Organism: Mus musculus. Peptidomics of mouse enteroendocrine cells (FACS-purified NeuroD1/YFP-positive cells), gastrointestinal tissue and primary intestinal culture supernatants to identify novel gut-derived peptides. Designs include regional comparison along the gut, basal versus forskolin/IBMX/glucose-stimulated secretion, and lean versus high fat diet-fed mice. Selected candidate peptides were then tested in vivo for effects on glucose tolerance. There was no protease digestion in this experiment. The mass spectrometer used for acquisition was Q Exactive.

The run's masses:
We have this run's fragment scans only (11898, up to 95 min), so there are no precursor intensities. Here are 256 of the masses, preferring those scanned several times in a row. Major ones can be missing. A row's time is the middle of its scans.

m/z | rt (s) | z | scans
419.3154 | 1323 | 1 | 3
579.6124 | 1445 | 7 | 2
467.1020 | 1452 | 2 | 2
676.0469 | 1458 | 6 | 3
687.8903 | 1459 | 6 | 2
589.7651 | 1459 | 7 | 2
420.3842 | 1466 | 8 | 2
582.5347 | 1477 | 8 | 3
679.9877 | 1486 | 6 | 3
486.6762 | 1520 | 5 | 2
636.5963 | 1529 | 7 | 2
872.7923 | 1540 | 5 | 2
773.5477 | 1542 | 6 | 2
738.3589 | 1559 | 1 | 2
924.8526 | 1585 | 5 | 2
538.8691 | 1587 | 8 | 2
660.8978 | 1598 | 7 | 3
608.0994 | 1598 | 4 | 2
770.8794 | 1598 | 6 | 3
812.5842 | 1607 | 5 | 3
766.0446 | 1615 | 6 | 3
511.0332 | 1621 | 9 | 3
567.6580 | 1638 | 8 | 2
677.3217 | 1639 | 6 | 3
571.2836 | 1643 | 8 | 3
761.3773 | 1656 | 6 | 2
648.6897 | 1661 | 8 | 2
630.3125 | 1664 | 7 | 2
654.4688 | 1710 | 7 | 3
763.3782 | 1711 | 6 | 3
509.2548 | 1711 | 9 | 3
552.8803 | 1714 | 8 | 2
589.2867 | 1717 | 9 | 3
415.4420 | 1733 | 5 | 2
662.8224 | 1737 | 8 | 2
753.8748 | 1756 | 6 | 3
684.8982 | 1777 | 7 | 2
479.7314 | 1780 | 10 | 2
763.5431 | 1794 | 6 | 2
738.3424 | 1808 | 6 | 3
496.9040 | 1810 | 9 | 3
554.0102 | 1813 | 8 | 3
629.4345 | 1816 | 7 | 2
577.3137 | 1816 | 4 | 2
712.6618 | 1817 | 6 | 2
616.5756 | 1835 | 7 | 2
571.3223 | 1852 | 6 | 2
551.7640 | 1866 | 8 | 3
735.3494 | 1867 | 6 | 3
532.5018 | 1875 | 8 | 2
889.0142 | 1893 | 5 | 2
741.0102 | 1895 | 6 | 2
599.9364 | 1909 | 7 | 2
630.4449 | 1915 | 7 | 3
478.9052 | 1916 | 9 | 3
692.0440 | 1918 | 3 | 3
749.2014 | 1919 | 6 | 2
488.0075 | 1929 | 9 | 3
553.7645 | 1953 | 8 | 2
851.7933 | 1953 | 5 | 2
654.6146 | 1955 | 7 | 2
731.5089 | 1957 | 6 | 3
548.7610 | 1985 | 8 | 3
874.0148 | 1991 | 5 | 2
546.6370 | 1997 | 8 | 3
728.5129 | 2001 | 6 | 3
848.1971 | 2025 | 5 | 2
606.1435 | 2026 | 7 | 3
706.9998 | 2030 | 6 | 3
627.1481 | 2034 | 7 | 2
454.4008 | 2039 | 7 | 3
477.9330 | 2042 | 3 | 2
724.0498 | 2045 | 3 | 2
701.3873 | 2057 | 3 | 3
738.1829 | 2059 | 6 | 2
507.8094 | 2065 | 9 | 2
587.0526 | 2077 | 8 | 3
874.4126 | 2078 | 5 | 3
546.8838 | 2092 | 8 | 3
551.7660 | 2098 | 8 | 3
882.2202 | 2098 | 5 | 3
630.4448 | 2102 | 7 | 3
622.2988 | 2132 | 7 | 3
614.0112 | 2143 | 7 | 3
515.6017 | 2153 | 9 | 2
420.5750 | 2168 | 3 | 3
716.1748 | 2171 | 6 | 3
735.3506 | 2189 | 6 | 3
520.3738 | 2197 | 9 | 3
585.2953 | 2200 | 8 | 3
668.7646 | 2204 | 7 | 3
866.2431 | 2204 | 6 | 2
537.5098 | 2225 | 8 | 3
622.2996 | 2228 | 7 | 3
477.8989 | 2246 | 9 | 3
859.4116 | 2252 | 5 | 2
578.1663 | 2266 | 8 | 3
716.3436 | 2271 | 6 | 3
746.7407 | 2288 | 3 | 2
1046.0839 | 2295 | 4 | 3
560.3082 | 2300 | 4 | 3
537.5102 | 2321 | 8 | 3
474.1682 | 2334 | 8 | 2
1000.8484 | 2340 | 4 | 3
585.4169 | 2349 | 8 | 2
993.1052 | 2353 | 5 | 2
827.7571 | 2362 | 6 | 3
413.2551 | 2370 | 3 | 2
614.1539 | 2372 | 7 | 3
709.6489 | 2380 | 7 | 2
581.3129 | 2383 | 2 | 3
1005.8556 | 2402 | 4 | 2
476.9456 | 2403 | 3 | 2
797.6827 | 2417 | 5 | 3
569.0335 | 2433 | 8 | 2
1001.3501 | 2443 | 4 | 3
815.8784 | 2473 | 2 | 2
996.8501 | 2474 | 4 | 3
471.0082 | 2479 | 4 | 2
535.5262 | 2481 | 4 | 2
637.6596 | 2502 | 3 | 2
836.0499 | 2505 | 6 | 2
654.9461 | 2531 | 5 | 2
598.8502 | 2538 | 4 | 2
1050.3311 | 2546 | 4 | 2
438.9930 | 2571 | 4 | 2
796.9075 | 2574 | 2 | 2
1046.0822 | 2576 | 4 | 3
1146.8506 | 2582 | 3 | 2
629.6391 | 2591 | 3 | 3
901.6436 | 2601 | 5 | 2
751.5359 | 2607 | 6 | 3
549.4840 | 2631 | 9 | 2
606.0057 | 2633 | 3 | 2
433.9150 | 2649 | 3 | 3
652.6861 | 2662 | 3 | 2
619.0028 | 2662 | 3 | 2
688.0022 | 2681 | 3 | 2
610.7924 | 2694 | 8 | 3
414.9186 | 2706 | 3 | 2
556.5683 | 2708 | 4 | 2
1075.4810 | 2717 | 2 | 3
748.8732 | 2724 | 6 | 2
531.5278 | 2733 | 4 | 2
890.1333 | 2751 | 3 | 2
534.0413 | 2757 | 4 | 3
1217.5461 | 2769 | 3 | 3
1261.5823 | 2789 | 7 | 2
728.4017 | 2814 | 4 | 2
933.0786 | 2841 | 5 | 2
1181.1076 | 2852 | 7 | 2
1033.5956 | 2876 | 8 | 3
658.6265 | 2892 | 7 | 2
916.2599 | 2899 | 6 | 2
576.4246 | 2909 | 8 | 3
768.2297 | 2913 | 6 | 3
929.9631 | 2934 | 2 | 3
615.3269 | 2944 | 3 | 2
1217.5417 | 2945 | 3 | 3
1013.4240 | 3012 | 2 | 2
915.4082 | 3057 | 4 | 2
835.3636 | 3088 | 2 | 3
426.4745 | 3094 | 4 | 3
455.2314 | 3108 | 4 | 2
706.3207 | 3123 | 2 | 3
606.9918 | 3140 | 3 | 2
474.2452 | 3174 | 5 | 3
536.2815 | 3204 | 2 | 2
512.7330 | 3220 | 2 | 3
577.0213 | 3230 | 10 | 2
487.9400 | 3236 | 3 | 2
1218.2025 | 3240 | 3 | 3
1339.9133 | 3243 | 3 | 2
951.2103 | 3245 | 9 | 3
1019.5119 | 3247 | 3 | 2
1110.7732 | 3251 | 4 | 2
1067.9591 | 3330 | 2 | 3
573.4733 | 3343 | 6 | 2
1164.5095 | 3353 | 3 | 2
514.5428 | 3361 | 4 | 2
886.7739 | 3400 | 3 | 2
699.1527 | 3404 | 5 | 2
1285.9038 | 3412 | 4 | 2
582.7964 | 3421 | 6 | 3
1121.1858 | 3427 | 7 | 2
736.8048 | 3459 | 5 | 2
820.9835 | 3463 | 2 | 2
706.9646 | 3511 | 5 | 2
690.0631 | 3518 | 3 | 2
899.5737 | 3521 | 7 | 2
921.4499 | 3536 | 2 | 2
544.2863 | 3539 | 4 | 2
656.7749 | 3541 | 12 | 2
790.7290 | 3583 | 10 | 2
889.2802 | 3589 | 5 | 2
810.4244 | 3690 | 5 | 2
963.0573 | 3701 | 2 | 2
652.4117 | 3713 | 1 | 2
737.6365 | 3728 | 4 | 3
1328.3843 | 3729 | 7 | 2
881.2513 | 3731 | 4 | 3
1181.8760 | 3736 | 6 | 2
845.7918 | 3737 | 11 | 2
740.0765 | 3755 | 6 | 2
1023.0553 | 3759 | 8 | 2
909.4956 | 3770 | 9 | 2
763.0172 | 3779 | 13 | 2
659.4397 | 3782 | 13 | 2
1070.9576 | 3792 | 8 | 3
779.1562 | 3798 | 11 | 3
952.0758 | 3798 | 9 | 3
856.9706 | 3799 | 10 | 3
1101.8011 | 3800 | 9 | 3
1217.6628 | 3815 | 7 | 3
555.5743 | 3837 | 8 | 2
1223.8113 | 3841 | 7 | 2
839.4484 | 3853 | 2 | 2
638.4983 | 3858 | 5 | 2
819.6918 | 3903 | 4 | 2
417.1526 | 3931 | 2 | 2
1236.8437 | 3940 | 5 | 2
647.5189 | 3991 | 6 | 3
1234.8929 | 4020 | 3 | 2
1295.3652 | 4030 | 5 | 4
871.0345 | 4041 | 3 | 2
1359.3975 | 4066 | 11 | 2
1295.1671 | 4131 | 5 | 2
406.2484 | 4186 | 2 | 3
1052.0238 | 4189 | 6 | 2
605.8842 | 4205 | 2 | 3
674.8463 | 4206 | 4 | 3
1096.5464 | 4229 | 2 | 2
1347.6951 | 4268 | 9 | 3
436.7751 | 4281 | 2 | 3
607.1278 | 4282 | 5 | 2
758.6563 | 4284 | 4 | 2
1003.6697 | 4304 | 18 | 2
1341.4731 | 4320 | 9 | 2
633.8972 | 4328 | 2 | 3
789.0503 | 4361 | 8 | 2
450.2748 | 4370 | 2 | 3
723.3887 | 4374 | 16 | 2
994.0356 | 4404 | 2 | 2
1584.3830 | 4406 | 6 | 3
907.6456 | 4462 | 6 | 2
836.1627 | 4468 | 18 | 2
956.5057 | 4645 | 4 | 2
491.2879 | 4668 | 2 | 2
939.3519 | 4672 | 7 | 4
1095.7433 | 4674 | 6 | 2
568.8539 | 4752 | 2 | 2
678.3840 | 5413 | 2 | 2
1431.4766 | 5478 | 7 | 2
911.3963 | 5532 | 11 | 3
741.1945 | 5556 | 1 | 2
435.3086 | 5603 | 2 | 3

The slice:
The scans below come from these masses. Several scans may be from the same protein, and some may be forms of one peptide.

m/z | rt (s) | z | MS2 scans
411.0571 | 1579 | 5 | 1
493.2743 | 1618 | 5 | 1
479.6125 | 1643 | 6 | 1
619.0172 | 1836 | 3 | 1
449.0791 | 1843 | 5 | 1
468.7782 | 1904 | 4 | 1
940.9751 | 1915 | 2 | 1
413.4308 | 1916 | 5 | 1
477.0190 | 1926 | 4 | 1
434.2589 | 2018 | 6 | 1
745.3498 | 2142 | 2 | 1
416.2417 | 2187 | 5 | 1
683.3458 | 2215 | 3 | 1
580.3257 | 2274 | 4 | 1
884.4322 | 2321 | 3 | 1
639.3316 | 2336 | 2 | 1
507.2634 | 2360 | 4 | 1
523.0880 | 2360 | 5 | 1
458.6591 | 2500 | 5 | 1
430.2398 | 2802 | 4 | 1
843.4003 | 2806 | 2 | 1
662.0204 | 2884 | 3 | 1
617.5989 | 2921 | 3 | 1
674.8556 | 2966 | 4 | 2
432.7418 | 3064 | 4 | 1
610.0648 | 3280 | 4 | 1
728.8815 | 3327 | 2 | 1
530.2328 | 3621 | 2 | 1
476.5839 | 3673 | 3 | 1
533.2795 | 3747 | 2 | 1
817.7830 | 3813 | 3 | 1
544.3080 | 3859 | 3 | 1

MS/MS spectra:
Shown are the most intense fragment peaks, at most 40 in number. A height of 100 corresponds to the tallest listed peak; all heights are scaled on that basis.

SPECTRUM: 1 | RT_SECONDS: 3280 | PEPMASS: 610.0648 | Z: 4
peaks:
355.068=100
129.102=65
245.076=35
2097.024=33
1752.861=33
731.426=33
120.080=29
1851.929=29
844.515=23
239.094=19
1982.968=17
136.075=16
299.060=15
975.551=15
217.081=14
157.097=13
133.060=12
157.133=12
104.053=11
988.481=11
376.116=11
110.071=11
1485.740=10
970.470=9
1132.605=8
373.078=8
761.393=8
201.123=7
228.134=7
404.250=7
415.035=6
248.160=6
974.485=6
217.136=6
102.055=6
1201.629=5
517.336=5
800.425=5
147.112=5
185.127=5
Match: GVAINMVTEEDKRTLRDIETF - 90%
Annotation:
102.055: immonium E
104.053: immonium M
120.080: immonium F
129.102: a2
157.097: b2
228.134: b3
1132.605: y9-H2O
1752.861: y14
1851.929: y15
1982.968: y16
2097.024: y17

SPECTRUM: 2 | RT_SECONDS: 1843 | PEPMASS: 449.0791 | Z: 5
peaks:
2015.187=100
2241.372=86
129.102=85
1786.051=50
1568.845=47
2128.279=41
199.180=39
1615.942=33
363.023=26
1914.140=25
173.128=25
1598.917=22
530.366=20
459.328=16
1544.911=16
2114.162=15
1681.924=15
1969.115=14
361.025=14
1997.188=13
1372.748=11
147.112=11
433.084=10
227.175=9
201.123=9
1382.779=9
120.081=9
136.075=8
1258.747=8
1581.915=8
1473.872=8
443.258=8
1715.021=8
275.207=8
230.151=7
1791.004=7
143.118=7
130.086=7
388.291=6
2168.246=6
Match: LITKAVAASKERSGVSLAALKK - 99%
Annotation:
129.102: y1-H2O
130.086: y1-NH3
147.112: y1
173.128: internal-SL-CO
199.180: a2
201.123: internal-SL
227.175: b2
230.151: internal-TK
275.207: y2
388.291: y3
459.328: y4
530.366: y5
1258.747: y12
1473.872: y14
1544.911: y15
1598.917: b16
1615.942: y16
1715.021: y17
1786.051: y18
1914.140: y19
1997.188: y20-H2O
2015.187: y20
2128.279: y21
2241.372: parent

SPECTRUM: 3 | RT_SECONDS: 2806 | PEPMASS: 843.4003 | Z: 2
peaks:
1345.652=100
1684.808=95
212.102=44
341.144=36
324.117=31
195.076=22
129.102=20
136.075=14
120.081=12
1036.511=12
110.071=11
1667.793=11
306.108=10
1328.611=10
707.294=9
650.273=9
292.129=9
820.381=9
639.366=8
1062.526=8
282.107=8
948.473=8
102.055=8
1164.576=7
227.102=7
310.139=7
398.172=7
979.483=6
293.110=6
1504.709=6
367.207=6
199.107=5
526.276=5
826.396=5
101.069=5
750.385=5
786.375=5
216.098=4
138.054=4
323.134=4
Match: NPEPWNKLGPNEQY - 99%
Annotation:
101.069: immonium Q
102.055: immonium E
136.075: immonium Y
195.076: b2-NH3
199.107: internal-PE-CO
212.102: b2
227.102: internal-PE
292.129: y2-H2O
293.110: y2-NH3
310.139: y2
323.134: b3-H2O
324.117: b3-NH3
341.144: b3
526.276: internal-PWNK
650.273: y5
707.294: y6
786.375: y13 2+
820.381: y7
948.473: y8
979.483: b8
1036.511: b9
1062.526: y9
1328.611: y11-NH3
1345.652: y11
1504.709: b13

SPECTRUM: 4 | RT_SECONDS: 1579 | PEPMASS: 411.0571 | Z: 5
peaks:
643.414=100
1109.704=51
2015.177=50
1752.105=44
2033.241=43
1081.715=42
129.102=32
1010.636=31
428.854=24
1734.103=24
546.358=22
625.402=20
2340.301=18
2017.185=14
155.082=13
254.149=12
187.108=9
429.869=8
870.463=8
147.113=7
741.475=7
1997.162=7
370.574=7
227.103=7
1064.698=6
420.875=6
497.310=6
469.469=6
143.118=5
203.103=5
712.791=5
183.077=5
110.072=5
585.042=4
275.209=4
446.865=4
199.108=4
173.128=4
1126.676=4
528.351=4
Match: EAVPEKKKKVATVPGTLKK - 90%
Annotation:
129.102: y1-H2O
147.113: y1
183.077: b2-H2O
254.149: internal-VPG
275.209: y2
497.310: internal-PGTLK
528.351: y5-H2O
546.358: y5
625.402: y6-H2O
643.414: y6
1734.103: y16-H2O
1752.105: y16

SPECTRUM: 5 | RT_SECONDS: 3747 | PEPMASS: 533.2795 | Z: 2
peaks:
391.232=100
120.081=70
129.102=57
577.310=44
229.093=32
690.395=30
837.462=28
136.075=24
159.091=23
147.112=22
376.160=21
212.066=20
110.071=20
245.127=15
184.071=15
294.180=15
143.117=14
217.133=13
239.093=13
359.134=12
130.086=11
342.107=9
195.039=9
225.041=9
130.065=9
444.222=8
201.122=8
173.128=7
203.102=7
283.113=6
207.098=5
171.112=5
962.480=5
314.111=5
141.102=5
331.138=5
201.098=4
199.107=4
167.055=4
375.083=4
Match: NNFLWPFK - 98%
Annotation:
120.081: immonium F
129.102: y1-H2O
130.086: y1-NH3
147.112: y1
159.091: immonium W
201.098: a2
212.066: b2-NH3
217.133: internal-PF-CO
229.093: b2
245.127: internal-PF
294.180: y2
359.134: b3-NH3
376.160: b3
391.232: y3
577.310: y4
690.395: y5
837.462: y6

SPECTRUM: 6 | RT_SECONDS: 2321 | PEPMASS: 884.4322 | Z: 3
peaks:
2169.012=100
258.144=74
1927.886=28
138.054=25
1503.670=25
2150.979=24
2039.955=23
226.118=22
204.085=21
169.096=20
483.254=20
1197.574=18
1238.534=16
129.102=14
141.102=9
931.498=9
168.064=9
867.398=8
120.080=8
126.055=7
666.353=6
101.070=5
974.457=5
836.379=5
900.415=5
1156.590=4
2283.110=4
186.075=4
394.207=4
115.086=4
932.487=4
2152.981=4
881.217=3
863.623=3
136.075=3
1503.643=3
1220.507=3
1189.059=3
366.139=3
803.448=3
Match: EEDLSHRNQEPPAPAQQLQPQPAA - 90%
Annotation:
101.070: immonium Q
141.102: internal-PA-CO
169.096: internal-PA
226.118: internal-QP
258.144: y3
394.207: internal-PQPA
483.254: y5
666.353: internal-PAQQLQ
836.379: b15 2+
867.398: b7
900.415: b16 2+
1189.059: b21-NH3 2+
1197.574: b21 2+
1220.507: b10-H2O
1238.534: b10
1503.670: b13
1927.886: b17
2150.979: b19-H2O
2169.012: b19

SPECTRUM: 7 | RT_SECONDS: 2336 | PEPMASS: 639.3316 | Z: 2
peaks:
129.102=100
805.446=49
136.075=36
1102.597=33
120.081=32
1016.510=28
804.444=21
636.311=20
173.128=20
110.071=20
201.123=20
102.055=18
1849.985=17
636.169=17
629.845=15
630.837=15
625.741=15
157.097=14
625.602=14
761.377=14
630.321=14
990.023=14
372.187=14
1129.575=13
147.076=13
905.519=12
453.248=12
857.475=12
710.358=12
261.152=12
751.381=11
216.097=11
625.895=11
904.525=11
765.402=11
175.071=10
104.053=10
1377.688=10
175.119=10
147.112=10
Match: GAPPPPQRSGADK - 40%
Annotation:
129.102: y1-H2O
147.112: y1
372.187: y4-H2O
630.321: parent-H2O 2+
761.377: y7
1016.510: b11

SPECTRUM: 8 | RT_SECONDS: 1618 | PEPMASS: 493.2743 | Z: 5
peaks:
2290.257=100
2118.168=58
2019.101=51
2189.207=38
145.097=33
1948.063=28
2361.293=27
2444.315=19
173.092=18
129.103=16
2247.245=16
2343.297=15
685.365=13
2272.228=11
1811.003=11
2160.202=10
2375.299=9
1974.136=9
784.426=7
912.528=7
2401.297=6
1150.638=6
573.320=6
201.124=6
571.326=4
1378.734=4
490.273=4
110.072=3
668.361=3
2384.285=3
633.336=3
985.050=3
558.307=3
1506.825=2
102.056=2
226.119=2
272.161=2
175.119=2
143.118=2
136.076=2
Match: TATAVAHC(+57.02)KRGNGLIKVNGRPLE - 99%
Annotation:
102.056: immonium E
110.072: immonium H
145.097: a2
173.092: b2
272.161: internal-TAV
571.326: y5
685.365: y6
784.426: y7
912.528: y8
1811.003: y16
1948.063: y17
2019.101: y18
2118.168: y19
2189.207: y20
2272.228: y21-H2O
2290.257: y21
2343.297: y22-H2O
2361.293: y22

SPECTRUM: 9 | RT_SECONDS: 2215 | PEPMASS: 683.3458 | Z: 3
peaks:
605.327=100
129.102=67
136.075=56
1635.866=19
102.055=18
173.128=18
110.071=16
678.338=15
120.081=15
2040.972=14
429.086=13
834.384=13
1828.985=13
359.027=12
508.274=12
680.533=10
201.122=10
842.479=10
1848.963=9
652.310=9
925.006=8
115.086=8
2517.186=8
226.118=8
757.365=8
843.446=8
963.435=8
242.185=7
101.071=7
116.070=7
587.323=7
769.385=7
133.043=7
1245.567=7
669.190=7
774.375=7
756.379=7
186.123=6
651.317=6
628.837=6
Match: IKVATLNSEEENDPPTYK - 90%
Annotation:
102.055: immonium E
129.102: y1-H2O
136.075: immonium Y
242.185: b2
508.274: y4
605.327: y5
963.435: y8

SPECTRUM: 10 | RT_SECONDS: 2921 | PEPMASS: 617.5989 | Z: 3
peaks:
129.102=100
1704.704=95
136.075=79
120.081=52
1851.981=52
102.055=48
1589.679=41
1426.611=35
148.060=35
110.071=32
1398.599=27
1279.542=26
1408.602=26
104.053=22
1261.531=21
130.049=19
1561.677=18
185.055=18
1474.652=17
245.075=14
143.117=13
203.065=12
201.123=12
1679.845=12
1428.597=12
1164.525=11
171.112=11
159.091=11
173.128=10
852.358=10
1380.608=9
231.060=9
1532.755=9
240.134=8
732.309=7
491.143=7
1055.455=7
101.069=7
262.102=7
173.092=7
Match: DDMEKIWHHSFYNE - 99%
Annotation:
102.055: immonium E
104.053: immonium M
110.071: immonium H
120.081: immonium F
130.049: y1-H2O
136.075: immonium Y
148.060: y1
159.091: immonium W
203.065: a2
231.060: b2
245.075: y2-NH3
262.102: y2
491.143: b4
732.309: b6
852.358: b13 2+
1055.455: b8
1261.531: b10-H2O
1279.542: b10
1408.602: b11-H2O
1426.611: b11
1561.677: a12
1589.679: b12

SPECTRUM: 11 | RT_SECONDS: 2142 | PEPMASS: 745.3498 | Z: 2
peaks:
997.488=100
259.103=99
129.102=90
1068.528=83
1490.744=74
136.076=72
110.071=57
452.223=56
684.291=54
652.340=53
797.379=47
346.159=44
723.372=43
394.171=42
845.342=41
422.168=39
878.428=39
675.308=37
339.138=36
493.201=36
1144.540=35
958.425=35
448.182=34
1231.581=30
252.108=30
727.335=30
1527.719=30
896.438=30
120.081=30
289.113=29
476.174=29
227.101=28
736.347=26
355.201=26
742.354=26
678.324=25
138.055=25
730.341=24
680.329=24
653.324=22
Match: SGNYATVISHNPET - 99%
Annotation:
110.071: immonium H
136.076: immonium Y
227.101: internal-PE
252.108: internal-HN
259.103: b3
339.138: internal-SHN
346.159: y3
394.171: a4
422.168: b4
452.223: internal-ISHN
476.174: b5-NH3
493.201: b5
675.308: b7-H2O
684.291: y6
736.347: parent-H2O 2+
797.379: y7
878.428: y8-H2O
896.438: y8
997.488: y9
1068.528: y10
1144.540: b11
1231.581: y11

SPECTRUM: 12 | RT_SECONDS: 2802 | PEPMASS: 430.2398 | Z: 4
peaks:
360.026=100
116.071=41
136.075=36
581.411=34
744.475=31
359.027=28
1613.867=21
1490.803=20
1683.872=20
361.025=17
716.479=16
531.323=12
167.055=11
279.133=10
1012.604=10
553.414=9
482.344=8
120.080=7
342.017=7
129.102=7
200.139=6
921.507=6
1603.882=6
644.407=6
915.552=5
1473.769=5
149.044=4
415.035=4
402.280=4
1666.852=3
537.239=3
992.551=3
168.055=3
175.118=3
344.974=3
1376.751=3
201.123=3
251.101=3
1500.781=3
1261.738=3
Match: NLNDRLANYLEKVR - 99%
Annotation:
136.075: immonium Y
175.118: y1
200.139: a2
402.280: y3
531.323: y4
644.407: y5
921.507: y7
992.551: y8
1261.738: y10
1376.751: y11
1473.769: y12-NH3
1490.803: y12
1603.882: y13

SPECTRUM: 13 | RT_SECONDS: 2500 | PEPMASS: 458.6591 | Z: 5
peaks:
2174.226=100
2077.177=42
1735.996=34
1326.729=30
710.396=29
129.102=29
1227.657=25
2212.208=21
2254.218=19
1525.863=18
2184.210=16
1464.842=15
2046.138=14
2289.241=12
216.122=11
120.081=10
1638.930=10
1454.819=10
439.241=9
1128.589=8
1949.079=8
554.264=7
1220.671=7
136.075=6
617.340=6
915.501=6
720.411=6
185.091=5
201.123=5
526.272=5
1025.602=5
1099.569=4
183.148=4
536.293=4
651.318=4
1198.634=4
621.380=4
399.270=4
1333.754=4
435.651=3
Match: DPGRGAPLAKVVFRDPYRFK - 99%
Annotation:
120.081: immonium F
129.102: y1-H2O
136.075: immonium Y
185.091: a2
435.651: y19 5+
439.241: internal-PGRGA
526.272: a6
536.293: internal-PGRGAP
554.264: b6
651.318: b7
710.396: y5
1128.589: y8
1227.657: y9
1326.729: y10
1454.819: y11
1464.842: b14
1525.863: y12
1638.930: y13
1735.996: y14
2077.177: y18
2174.226: y19
2289.241: parent

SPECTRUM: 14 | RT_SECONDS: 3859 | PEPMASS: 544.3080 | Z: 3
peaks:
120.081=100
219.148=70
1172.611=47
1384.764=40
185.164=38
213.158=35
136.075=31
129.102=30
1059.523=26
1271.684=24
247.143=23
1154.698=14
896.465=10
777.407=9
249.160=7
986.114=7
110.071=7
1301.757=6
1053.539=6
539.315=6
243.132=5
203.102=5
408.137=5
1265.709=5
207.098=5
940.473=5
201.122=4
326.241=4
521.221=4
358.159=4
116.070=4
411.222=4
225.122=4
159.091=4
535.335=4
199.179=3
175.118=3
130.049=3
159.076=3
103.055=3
Match: FVLVLYDEIKKYT - 99%
Annotation:
120.081: immonium F
136.075: immonium Y
185.164: internal-VL-CO
213.158: internal-VL
219.148: a2
225.122: internal-EI-H2O
243.132: internal-EI
247.143: b2
326.241: internal-LVL
358.159: internal-DEI
408.137: internal-YDE
411.222: y3
521.221: internal-LYDE
539.315: y4
896.465: y7
1059.523: y8
1172.611: y9
1271.684: y10
1384.764: y11

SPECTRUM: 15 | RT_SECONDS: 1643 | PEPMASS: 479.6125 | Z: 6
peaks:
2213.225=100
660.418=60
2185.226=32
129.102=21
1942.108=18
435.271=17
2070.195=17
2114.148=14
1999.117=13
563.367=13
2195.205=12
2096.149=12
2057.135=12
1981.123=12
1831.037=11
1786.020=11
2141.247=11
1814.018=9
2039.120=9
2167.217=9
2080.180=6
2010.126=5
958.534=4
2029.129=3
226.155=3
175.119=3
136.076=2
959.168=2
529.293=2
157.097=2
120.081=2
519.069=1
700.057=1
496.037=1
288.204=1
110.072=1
Match: RNGIKKPRSQRYESLKGVDPKFLR - 90%
Annotation:
120.081: immonium F
129.102: internal-GV-CO
136.076: immonium Y
157.097: internal-GV
175.119: y1
226.155: internal-KP
288.204: y2
435.271: y3
563.367: y4
660.418: y5
1786.020: a15
1814.018: b15
1942.108: b16
1981.123: b17-H2O
1999.117: b17
2080.180: b18-H2O
2185.226: a19
2195.205: b19-H2O
2213.225: b19

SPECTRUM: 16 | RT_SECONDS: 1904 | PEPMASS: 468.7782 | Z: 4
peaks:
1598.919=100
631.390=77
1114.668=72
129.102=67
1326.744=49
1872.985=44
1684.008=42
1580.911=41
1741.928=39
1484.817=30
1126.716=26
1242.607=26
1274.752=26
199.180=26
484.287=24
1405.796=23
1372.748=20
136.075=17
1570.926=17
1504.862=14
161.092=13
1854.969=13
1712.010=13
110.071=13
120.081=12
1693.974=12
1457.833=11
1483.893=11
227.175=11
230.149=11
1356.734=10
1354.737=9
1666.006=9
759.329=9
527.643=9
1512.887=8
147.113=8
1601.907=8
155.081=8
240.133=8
Compared with scan 2, the neutral mass is about 369.28 Da lighter. Shared peaks include that scan's b2 and b16. Moved by the same mass: that scan's y5 to 161.092 (y2 here).
Match: LITKAVAASKERSGVSLAA - 60%
Annotation:
161.092: y2
199.180: a2
227.175: b2
1570.926: a16
1580.911: b16-H2O
1598.919: b16
1684.008: a17
1693.974: b17-H2O
1712.010: b17

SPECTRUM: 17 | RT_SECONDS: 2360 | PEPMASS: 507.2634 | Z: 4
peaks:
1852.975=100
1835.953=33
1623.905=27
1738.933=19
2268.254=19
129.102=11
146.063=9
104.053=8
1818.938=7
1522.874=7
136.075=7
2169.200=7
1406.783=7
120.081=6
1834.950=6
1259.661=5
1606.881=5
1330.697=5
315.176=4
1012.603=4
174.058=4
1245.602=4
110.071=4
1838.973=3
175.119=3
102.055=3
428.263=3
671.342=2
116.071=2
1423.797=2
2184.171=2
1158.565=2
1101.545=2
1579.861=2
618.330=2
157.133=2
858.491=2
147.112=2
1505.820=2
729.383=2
Match: (+42.01)-MNDTVTIRTRKFMTNR - 45%; (+42.01)-MNDTVTLRTRKFMTNR - 45%
Annotation (best match):
104.053: immonium M
120.081: immonium F
146.063: a1
174.058: b1
175.119: y1
618.330: y15 3+
671.342: b11-NH3 2+
1423.797: y11
1505.820: y12-NH3
1522.874: y12
1606.881: y13-NH3
1623.905: y13
1738.933: y14
1834.950: y15-H2O
1835.953: y15-NH3
1852.975: y15

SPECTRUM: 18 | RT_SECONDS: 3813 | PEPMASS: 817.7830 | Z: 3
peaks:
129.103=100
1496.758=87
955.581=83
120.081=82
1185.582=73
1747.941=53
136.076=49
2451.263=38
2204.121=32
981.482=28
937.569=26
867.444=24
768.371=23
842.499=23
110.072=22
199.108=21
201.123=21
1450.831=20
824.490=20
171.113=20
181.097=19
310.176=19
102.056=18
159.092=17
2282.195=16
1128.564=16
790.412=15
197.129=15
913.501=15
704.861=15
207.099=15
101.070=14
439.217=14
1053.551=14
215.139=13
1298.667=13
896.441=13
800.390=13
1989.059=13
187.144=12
Match: KLGEIVTTIPTIGFNVETVEYK - 90%
Annotation:
102.056: immonium E
120.081: immonium F
129.103: y1-H2O
136.076: immonium Y
171.113: internal-LG
181.097: internal-PT-H2O
187.144: internal-TI-CO
197.129: internal-TI-H2O
199.108: internal-PT
201.123: internal-VT
215.139: internal-TI
310.176: y2
439.217: y3
768.371: y6
824.490: b8-H2O
842.499: b8
867.444: y7
937.569: b9-H2O
955.581: b9
981.482: y8
1128.564: y9
1185.582: y10
1298.667: y11
1496.758: y13

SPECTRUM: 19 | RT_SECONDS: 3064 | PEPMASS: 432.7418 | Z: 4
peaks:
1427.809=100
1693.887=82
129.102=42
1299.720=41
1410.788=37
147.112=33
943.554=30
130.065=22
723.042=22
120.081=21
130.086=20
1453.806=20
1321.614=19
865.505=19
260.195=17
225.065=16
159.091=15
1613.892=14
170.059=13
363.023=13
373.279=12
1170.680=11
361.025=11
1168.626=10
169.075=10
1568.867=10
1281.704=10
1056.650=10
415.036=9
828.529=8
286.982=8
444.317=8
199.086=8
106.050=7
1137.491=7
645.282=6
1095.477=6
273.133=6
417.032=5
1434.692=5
Match: NWKENLDRDIALLK - 99%
Annotation:
129.102: y1-H2O
130.086: y1-NH3
147.112: y1
159.091: immonium W
260.195: y2
273.133: a2
373.279: y3
444.317: y4
828.529: y7
943.554: y8
1170.680: y10
1281.704: y11-H2O
1299.720: y11
1410.788: y12-NH3
1427.809: y12
1613.892: y13

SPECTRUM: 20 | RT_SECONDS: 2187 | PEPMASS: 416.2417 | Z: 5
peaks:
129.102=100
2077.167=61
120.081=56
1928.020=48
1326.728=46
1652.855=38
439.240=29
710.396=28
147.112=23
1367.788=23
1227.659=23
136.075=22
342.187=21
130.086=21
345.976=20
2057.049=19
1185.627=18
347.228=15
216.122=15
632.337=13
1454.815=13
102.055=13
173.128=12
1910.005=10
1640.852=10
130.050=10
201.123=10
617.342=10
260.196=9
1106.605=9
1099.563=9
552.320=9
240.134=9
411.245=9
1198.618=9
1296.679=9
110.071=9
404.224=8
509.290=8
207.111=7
Compared with scan 13, this peptide measures about 212.09 Da lighter. Recurring here: that scan's y5, y9, y10 and y11. Moved by the same mass: scan 13's b7 to 439.240 (b5 here).
Match: GRGAPLAKVVFRDPYRFK - 90%
Annotation:
120.081: immonium F
129.102: y1-H2O
130.086: y1-NH3
136.075: immonium Y
147.112: y1
342.187: b4
411.245: a5
439.240: b5
509.290: y12 3+
552.320: b6
710.396: y5
1227.659: y9
1326.728: y10
1367.788: b13
1454.815: y11
2077.167: parent

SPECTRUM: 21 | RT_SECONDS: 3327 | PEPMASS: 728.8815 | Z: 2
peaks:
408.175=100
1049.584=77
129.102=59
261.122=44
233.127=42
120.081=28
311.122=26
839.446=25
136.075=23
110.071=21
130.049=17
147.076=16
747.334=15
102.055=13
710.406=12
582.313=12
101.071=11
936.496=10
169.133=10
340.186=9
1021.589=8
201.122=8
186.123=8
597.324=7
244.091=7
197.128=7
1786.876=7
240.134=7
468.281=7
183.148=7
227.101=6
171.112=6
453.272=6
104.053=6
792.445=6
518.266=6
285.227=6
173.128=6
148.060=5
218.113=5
Match: KEPELLEPIPYE - 99%
Annotation:
102.055: immonium E
130.049: y1-H2O
136.075: immonium Y
148.060: y1
227.101: internal-EP
233.127: internal-PY-CO
240.134: b2-H2O
261.122: internal-PY
311.122: y2
340.186: internal-PEL
408.175: y3
453.272: internal-PELL
582.313: internal-PELLE
597.324: b5
710.406: b6
839.446: b7
936.496: b8
1021.589: a9
1049.584: b9

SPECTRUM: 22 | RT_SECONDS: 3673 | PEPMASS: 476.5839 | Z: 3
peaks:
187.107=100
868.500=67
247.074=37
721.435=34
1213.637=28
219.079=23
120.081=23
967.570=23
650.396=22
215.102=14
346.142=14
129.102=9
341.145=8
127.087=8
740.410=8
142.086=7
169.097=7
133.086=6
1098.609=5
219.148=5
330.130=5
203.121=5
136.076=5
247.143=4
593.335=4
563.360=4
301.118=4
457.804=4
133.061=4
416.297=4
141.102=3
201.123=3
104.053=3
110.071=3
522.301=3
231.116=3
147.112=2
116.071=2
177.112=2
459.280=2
Match: DVDMVFASFIRK - 99%
Annotation:
104.053: immonium M
120.081: immonium F
129.102: y1-H2O
147.112: y1
187.107: a2
203.121: internal-MV-CO
215.102: b2
219.079: internal-DM-CO
219.148: internal-VF-CO
231.116: internal-MV
247.074: internal-DM
247.143: internal-VF
330.130: b3
346.142: internal-VDM
416.297: y3
563.360: y4
650.396: y5
721.435: y6
868.500: y7
967.570: y8
1098.609: y9
1213.637: y10

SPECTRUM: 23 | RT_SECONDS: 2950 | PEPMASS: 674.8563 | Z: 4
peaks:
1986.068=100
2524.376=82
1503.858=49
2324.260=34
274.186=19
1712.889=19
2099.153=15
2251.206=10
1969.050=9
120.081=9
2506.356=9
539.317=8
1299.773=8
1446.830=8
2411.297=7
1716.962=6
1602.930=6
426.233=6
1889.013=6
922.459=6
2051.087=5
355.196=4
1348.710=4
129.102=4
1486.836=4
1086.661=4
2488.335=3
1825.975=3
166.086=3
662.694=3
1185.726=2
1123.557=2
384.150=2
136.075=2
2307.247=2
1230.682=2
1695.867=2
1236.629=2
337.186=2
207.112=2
Match: none found

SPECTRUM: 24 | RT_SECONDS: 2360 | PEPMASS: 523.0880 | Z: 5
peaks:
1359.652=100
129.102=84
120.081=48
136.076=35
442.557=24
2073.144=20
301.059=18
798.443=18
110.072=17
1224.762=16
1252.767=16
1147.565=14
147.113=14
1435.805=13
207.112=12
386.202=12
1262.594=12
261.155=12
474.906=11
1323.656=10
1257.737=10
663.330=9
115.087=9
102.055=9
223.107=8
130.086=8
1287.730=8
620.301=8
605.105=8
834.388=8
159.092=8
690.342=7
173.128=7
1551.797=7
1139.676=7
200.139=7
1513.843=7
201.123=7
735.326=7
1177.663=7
Match: AAKDSKPIKVTLPDGKQVDAESWK - 90%
Annotation:
102.055: immonium E
115.087: a2
129.102: y1-H2O
130.086: y1-NH3
147.113: y1
159.092: immonium W
386.202: b4
620.301: y5
735.326: y6
834.388: y7
1139.676: b11
1147.565: y10
1224.762: a12
1252.767: b12
1262.594: y11
1359.652: y12

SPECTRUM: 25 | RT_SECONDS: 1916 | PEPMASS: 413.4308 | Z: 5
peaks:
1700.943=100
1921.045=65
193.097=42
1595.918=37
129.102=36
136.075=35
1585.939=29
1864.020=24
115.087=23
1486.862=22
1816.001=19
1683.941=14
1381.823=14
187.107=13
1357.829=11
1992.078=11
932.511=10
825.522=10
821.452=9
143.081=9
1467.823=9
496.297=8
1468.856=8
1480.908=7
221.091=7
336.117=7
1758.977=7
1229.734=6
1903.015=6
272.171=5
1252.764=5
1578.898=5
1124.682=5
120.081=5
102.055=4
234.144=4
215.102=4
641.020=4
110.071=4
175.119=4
Match: AAGYDVEKNNSRIKLGLKS - 99%
Annotation:
102.055: immonium E
115.087: a2
136.075: immonium Y
143.081: b2
187.107: internal-DV-CO
193.097: internal-GY-CO
215.102: internal-DV
221.091: internal-GY
234.144: y2
336.117: internal-GYD
496.297: y13 3+
641.020: y17 3+
821.452: b15-H2O 2+
932.511: y16 2+
1229.734: y11
1357.829: y12
1468.856: y13-H2O
1486.862: y13
1585.939: y14
1683.941: y15-NH3
1700.943: y15
1864.020: y16
1903.015: y17-H2O
1921.045: y17
1992.078: y18

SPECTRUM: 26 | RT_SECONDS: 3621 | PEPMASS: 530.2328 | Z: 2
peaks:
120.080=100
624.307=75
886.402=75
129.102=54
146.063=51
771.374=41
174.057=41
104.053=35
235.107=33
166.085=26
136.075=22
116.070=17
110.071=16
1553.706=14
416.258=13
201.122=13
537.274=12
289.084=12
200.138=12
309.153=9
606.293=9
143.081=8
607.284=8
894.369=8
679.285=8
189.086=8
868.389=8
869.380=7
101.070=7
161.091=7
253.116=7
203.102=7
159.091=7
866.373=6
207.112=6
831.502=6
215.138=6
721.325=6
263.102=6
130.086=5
Match: (+42.01)-MDFSRQSF - 99%
Annotation:
101.070: immonium Q
104.053: immonium M
120.080: immonium F
146.063: a1
166.085: y1
174.057: b1
235.107: y2-H2O
253.116: y2
263.102: internal-DF
289.084: b2
537.274: y4
606.293: y5-H2O
607.284: y5-NH3
624.307: y5
679.285: b5
771.374: y6
866.373: a7
868.389: y7-H2O
869.380: y7-NH3
886.402: y7
894.369: b7

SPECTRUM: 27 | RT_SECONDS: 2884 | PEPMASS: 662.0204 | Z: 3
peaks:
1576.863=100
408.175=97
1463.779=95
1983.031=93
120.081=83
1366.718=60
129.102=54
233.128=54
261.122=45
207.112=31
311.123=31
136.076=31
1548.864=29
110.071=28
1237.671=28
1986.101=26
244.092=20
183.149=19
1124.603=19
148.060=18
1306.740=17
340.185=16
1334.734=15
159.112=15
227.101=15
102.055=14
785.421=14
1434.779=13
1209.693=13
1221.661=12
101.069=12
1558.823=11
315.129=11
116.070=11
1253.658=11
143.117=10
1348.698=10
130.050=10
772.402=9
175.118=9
Compared with scan 21, the neutral mass is about 527.29 Da heavier. Shared peaks include that scan's y1, y2 and y3. Moved by the same mass: that scan's b5 to 1124.603 (b10 here), b7 to 1366.718 (b12 here), b8 to 1463.779 (b13 here), b9 to 1576.863 (b14 here).
Match: VRTNGKEPELLEPIPYE - 99%
Annotation:
102.055: immonium E
120.081: b2-NH3 2+
130.050: y1-H2O
136.076: immonium Y
148.060: y1
227.101: internal-EP
233.128: internal-PY-CO
261.122: internal-PY
311.123: y2
340.185: internal-PEL
408.175: y3
785.421: b7
1124.603: b10
1366.718: b12
1463.779: b13
1548.864: a14
1576.863: b14

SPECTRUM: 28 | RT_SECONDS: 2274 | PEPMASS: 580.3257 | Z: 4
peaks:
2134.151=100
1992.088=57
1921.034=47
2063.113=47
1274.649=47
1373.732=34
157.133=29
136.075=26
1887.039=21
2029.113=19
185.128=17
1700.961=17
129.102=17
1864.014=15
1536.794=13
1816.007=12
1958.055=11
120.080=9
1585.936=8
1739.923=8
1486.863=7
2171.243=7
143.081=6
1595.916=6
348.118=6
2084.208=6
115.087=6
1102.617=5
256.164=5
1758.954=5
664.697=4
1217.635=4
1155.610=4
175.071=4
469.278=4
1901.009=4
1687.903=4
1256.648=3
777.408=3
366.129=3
Against scan 25, the neutral mass is about 255.16 Da heavier. Shared peaks include scan 25's y13, y14, y15, y16, y17 and y18.
Match: ALAAAGYDVEKNNSRIKLGLKS - 90%
Annotation:
115.087: internal-AA-CO
136.075: immonium Y
143.081: internal-AA
157.133: a2
185.128: b2
256.164: b3
664.697: y18 3+
1486.863: y13
1585.936: y14
1700.961: y15
1864.014: y16
1921.034: y17
1992.088: y18
2063.113: y19
2134.151: y20

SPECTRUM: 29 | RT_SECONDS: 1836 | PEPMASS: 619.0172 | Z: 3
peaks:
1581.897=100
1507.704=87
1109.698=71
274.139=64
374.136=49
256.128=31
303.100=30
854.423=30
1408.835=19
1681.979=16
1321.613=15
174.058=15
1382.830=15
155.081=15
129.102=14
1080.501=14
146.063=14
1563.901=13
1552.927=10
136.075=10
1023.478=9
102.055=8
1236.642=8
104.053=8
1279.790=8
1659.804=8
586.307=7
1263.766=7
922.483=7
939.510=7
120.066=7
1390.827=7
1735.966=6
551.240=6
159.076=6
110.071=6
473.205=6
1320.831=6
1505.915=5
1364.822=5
Match: (+42.01)-MEAVPEKKKKVATVPGT - 90%
Annotation:
102.055: y1-H2O
104.053: immonium M
120.066: y1
146.063: a1
155.081: internal-PG
159.076: y2-H2O
174.058: b1
256.128: y3-H2O
274.139: y3
303.100: b2
374.136: b3
473.205: b4
1364.822: y13-H2O
1382.830: y13
1552.927: y15
1581.897: b14
1681.979: y16
1735.966: b16

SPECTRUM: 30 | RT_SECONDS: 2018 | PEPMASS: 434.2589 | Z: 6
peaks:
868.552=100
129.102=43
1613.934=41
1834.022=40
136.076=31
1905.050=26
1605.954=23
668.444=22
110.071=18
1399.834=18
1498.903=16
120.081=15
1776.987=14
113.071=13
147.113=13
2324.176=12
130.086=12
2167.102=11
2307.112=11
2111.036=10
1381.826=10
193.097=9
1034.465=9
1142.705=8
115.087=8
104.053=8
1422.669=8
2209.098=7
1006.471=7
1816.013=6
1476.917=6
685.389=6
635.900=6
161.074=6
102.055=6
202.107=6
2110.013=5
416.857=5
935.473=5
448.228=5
Match: LKKALAAAGYDVEKNNSRIKLGLK - 90%
Annotation:
102.055: immonium E
129.102: y1-H2O
130.086: y1-NH3
136.076: immonium Y
147.113: y1
635.900: y11 2+
1142.705: y10
1381.826: y12-H2O
1399.834: y12
1498.903: y13
1613.934: y14
1776.987: y15
1816.013: y16-H2O
1834.022: y16
1905.050: y17

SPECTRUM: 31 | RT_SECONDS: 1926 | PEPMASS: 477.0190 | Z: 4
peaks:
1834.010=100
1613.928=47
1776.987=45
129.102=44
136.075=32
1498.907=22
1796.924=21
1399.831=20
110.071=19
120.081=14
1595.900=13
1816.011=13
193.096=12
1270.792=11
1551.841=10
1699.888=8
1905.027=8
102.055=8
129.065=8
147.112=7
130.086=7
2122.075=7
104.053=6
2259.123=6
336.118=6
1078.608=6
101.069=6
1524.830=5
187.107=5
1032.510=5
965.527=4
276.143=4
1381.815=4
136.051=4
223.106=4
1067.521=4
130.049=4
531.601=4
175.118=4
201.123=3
Against scan 30, this peptide measures about 695.46 Da lighter. Shared peaks include scan 30's y1, y12, y13, y14, y15 and y16.
Match: AGYDVEKNNSRIKLGLK - 90%
Annotation:
101.069: a2
102.055: immonium E
129.065: b2
129.102: y1-H2O
130.086: y1-NH3
136.075: immonium Y
147.112: y1
336.118: internal-GYD
1270.792: y11
1381.815: y12-H2O
1399.831: y12
1498.907: y13
1613.928: y14
1776.987: y15
1816.011: y16-H2O
1834.010: y16

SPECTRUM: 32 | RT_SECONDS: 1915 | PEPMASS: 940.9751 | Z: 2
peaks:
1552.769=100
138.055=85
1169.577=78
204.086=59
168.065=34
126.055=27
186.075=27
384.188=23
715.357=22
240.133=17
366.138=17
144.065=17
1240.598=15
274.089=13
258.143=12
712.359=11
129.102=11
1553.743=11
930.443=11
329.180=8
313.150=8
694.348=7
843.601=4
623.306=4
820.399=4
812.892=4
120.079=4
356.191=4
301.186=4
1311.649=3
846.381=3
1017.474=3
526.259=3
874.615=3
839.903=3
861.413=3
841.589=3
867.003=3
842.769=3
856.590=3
Match: VSAAPGSAAPAAGSAPAAAEEK - 90%
Annotation:
129.102: y1-H2O
240.133: b3-H2O
258.143: b3
301.186: a4
313.150: internal-APGS
329.180: b4
384.188: internal-PGSAA
623.306: b8-H2O
694.348: b9-H2O
712.359: b9
715.357: y7
930.443: y10
1169.577: y13
1240.598: y14
1311.649: y15
1552.769: y18

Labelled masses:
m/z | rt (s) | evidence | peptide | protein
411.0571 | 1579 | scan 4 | EAVPEKKKKVATVPGTLKK | Rpl7
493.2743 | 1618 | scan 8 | TATAVAHC(+57.02)KRGNGLIKVNGRPLE | Rps16
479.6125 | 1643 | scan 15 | RNGIKKPRSQRYESLKGVDPKFLR | Rpl29
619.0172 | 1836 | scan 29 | (+42.01)-MEAVPEKKKKVATVPGT | Rpl7
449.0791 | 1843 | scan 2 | LITKAVAASKERSGVSLAALKK | H1-4 (or a close relative)
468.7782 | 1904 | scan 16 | LITKAVAASKERSGVSLAA (uncertain) | H1-4 (or a close relative), if the peptide is right
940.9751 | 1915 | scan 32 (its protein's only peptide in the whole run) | VSAAPGSAAPAAGSAPAAAEEK | Rplp2 (rests on one peptide)
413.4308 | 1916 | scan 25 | AAGYDVEKNNSRIKLGLKS | H1-4 (or a close relative)
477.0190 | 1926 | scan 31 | AGYDVEKNNSRIKLGLK | H1-4 (or a close relative)
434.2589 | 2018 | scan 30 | LKKALAAAGYDVEKNNSRIKLGLK | H1-4 (or a close relative)
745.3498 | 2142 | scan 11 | SGNYATVISHNPET | Rpl8
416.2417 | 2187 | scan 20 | GRGAPLAKVVFRDPYRFK | Rpl8
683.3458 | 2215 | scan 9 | IKVATLNSEEENDPPTYK | Hdlbp
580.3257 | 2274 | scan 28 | ALAAAGYDVEKNNSRIKLGLKS | H1-4 (or a close relative)
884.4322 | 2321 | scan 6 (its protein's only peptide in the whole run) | EEDLSHRNQEPPAPAQQLQPQPAA | Tmem165 (rests on one peptide)
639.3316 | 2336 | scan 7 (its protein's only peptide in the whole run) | GAPPPPQRSGADK (only a guess) | Uncharacterized protein (Q3TU66), if the peptide is right (rests on one peptide)
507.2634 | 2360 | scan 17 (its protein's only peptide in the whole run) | (+42.01)-MNDTVTIRTRKFMTNR (I or L uncertain) | Rps24 (rests on one peptide)
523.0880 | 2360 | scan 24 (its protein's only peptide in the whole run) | AAKDSKPIKVTLPDGKQVDAESWK | Tars1 (rests on one peptide)
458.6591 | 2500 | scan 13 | DPGRGAPLAKVVFRDPYRFK | Rpl8
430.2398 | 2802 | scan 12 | NLNDRLANYLEKVR | Krt20 (or a close relative)
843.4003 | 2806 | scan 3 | NPEPWNKLGPNEQY | Ndufa4
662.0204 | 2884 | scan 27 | VRTNGKEPELLEPIPYE | Rpl21
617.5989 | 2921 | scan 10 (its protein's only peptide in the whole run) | DDMEKIWHHSFYNE | Acta2 (or a close relative) (rests on one peptide)
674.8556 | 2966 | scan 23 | not assigned | -
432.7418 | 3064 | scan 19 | NWKENLDRDIALLK | F2 of Bos taurus, a contaminant
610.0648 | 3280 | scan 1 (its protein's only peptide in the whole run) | GVAINMVTEEDKRTLRDIETF | Eif4a1 (rests on one peptide)
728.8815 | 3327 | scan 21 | KEPELLEPIPYE | Rpl21
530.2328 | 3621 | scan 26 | (+42.01)-MDFSRQSF | Krt20 (or a close relative)
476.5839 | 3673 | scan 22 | DVDMVFASFIRK | Pkm
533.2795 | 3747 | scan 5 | NNFLWPFK | Rpl7
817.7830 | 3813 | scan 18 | KLGEIVTTIPTIGFNVETVEYK | Arf4 (or a close relative)
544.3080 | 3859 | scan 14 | FVLVLYDEIKKYT | Slc25a5

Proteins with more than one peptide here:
- Scans 2, 25, 28, 30 and 31: 5 peptides of Histone H1.4 (H1-4, P43274). These scans cover residues 43-86 of its 219 residues. Each could also come from a close relative. Scan 16 may belong here too.
- Scans 4, 5 and 29: 3 peptides of Large ribosomal subunit protein uL30 (Rpl7, P14148). These scans cover residues 1-20 and 227-234 of its 270 residues.
- Scans 11, 13 and 20: 3 peptides of Large ribosomal subunit protein uL2 (Rpl8, P62918). These scans cover residues 51-70 and 130-143 of its 257 residues.
- Scans 12 and 26: 2 peptides of Keratin, type I cytoskeletal 20 (Krt20, Q9D312). These scans cover residues 1-8 and 83-96 of its 431 residues.
- Scans 21 and 27: 2 peptides of Large ribosomal subunit protein eL21 (Rpl21, O09167). These scans cover residues 141-157 of its 160 residues.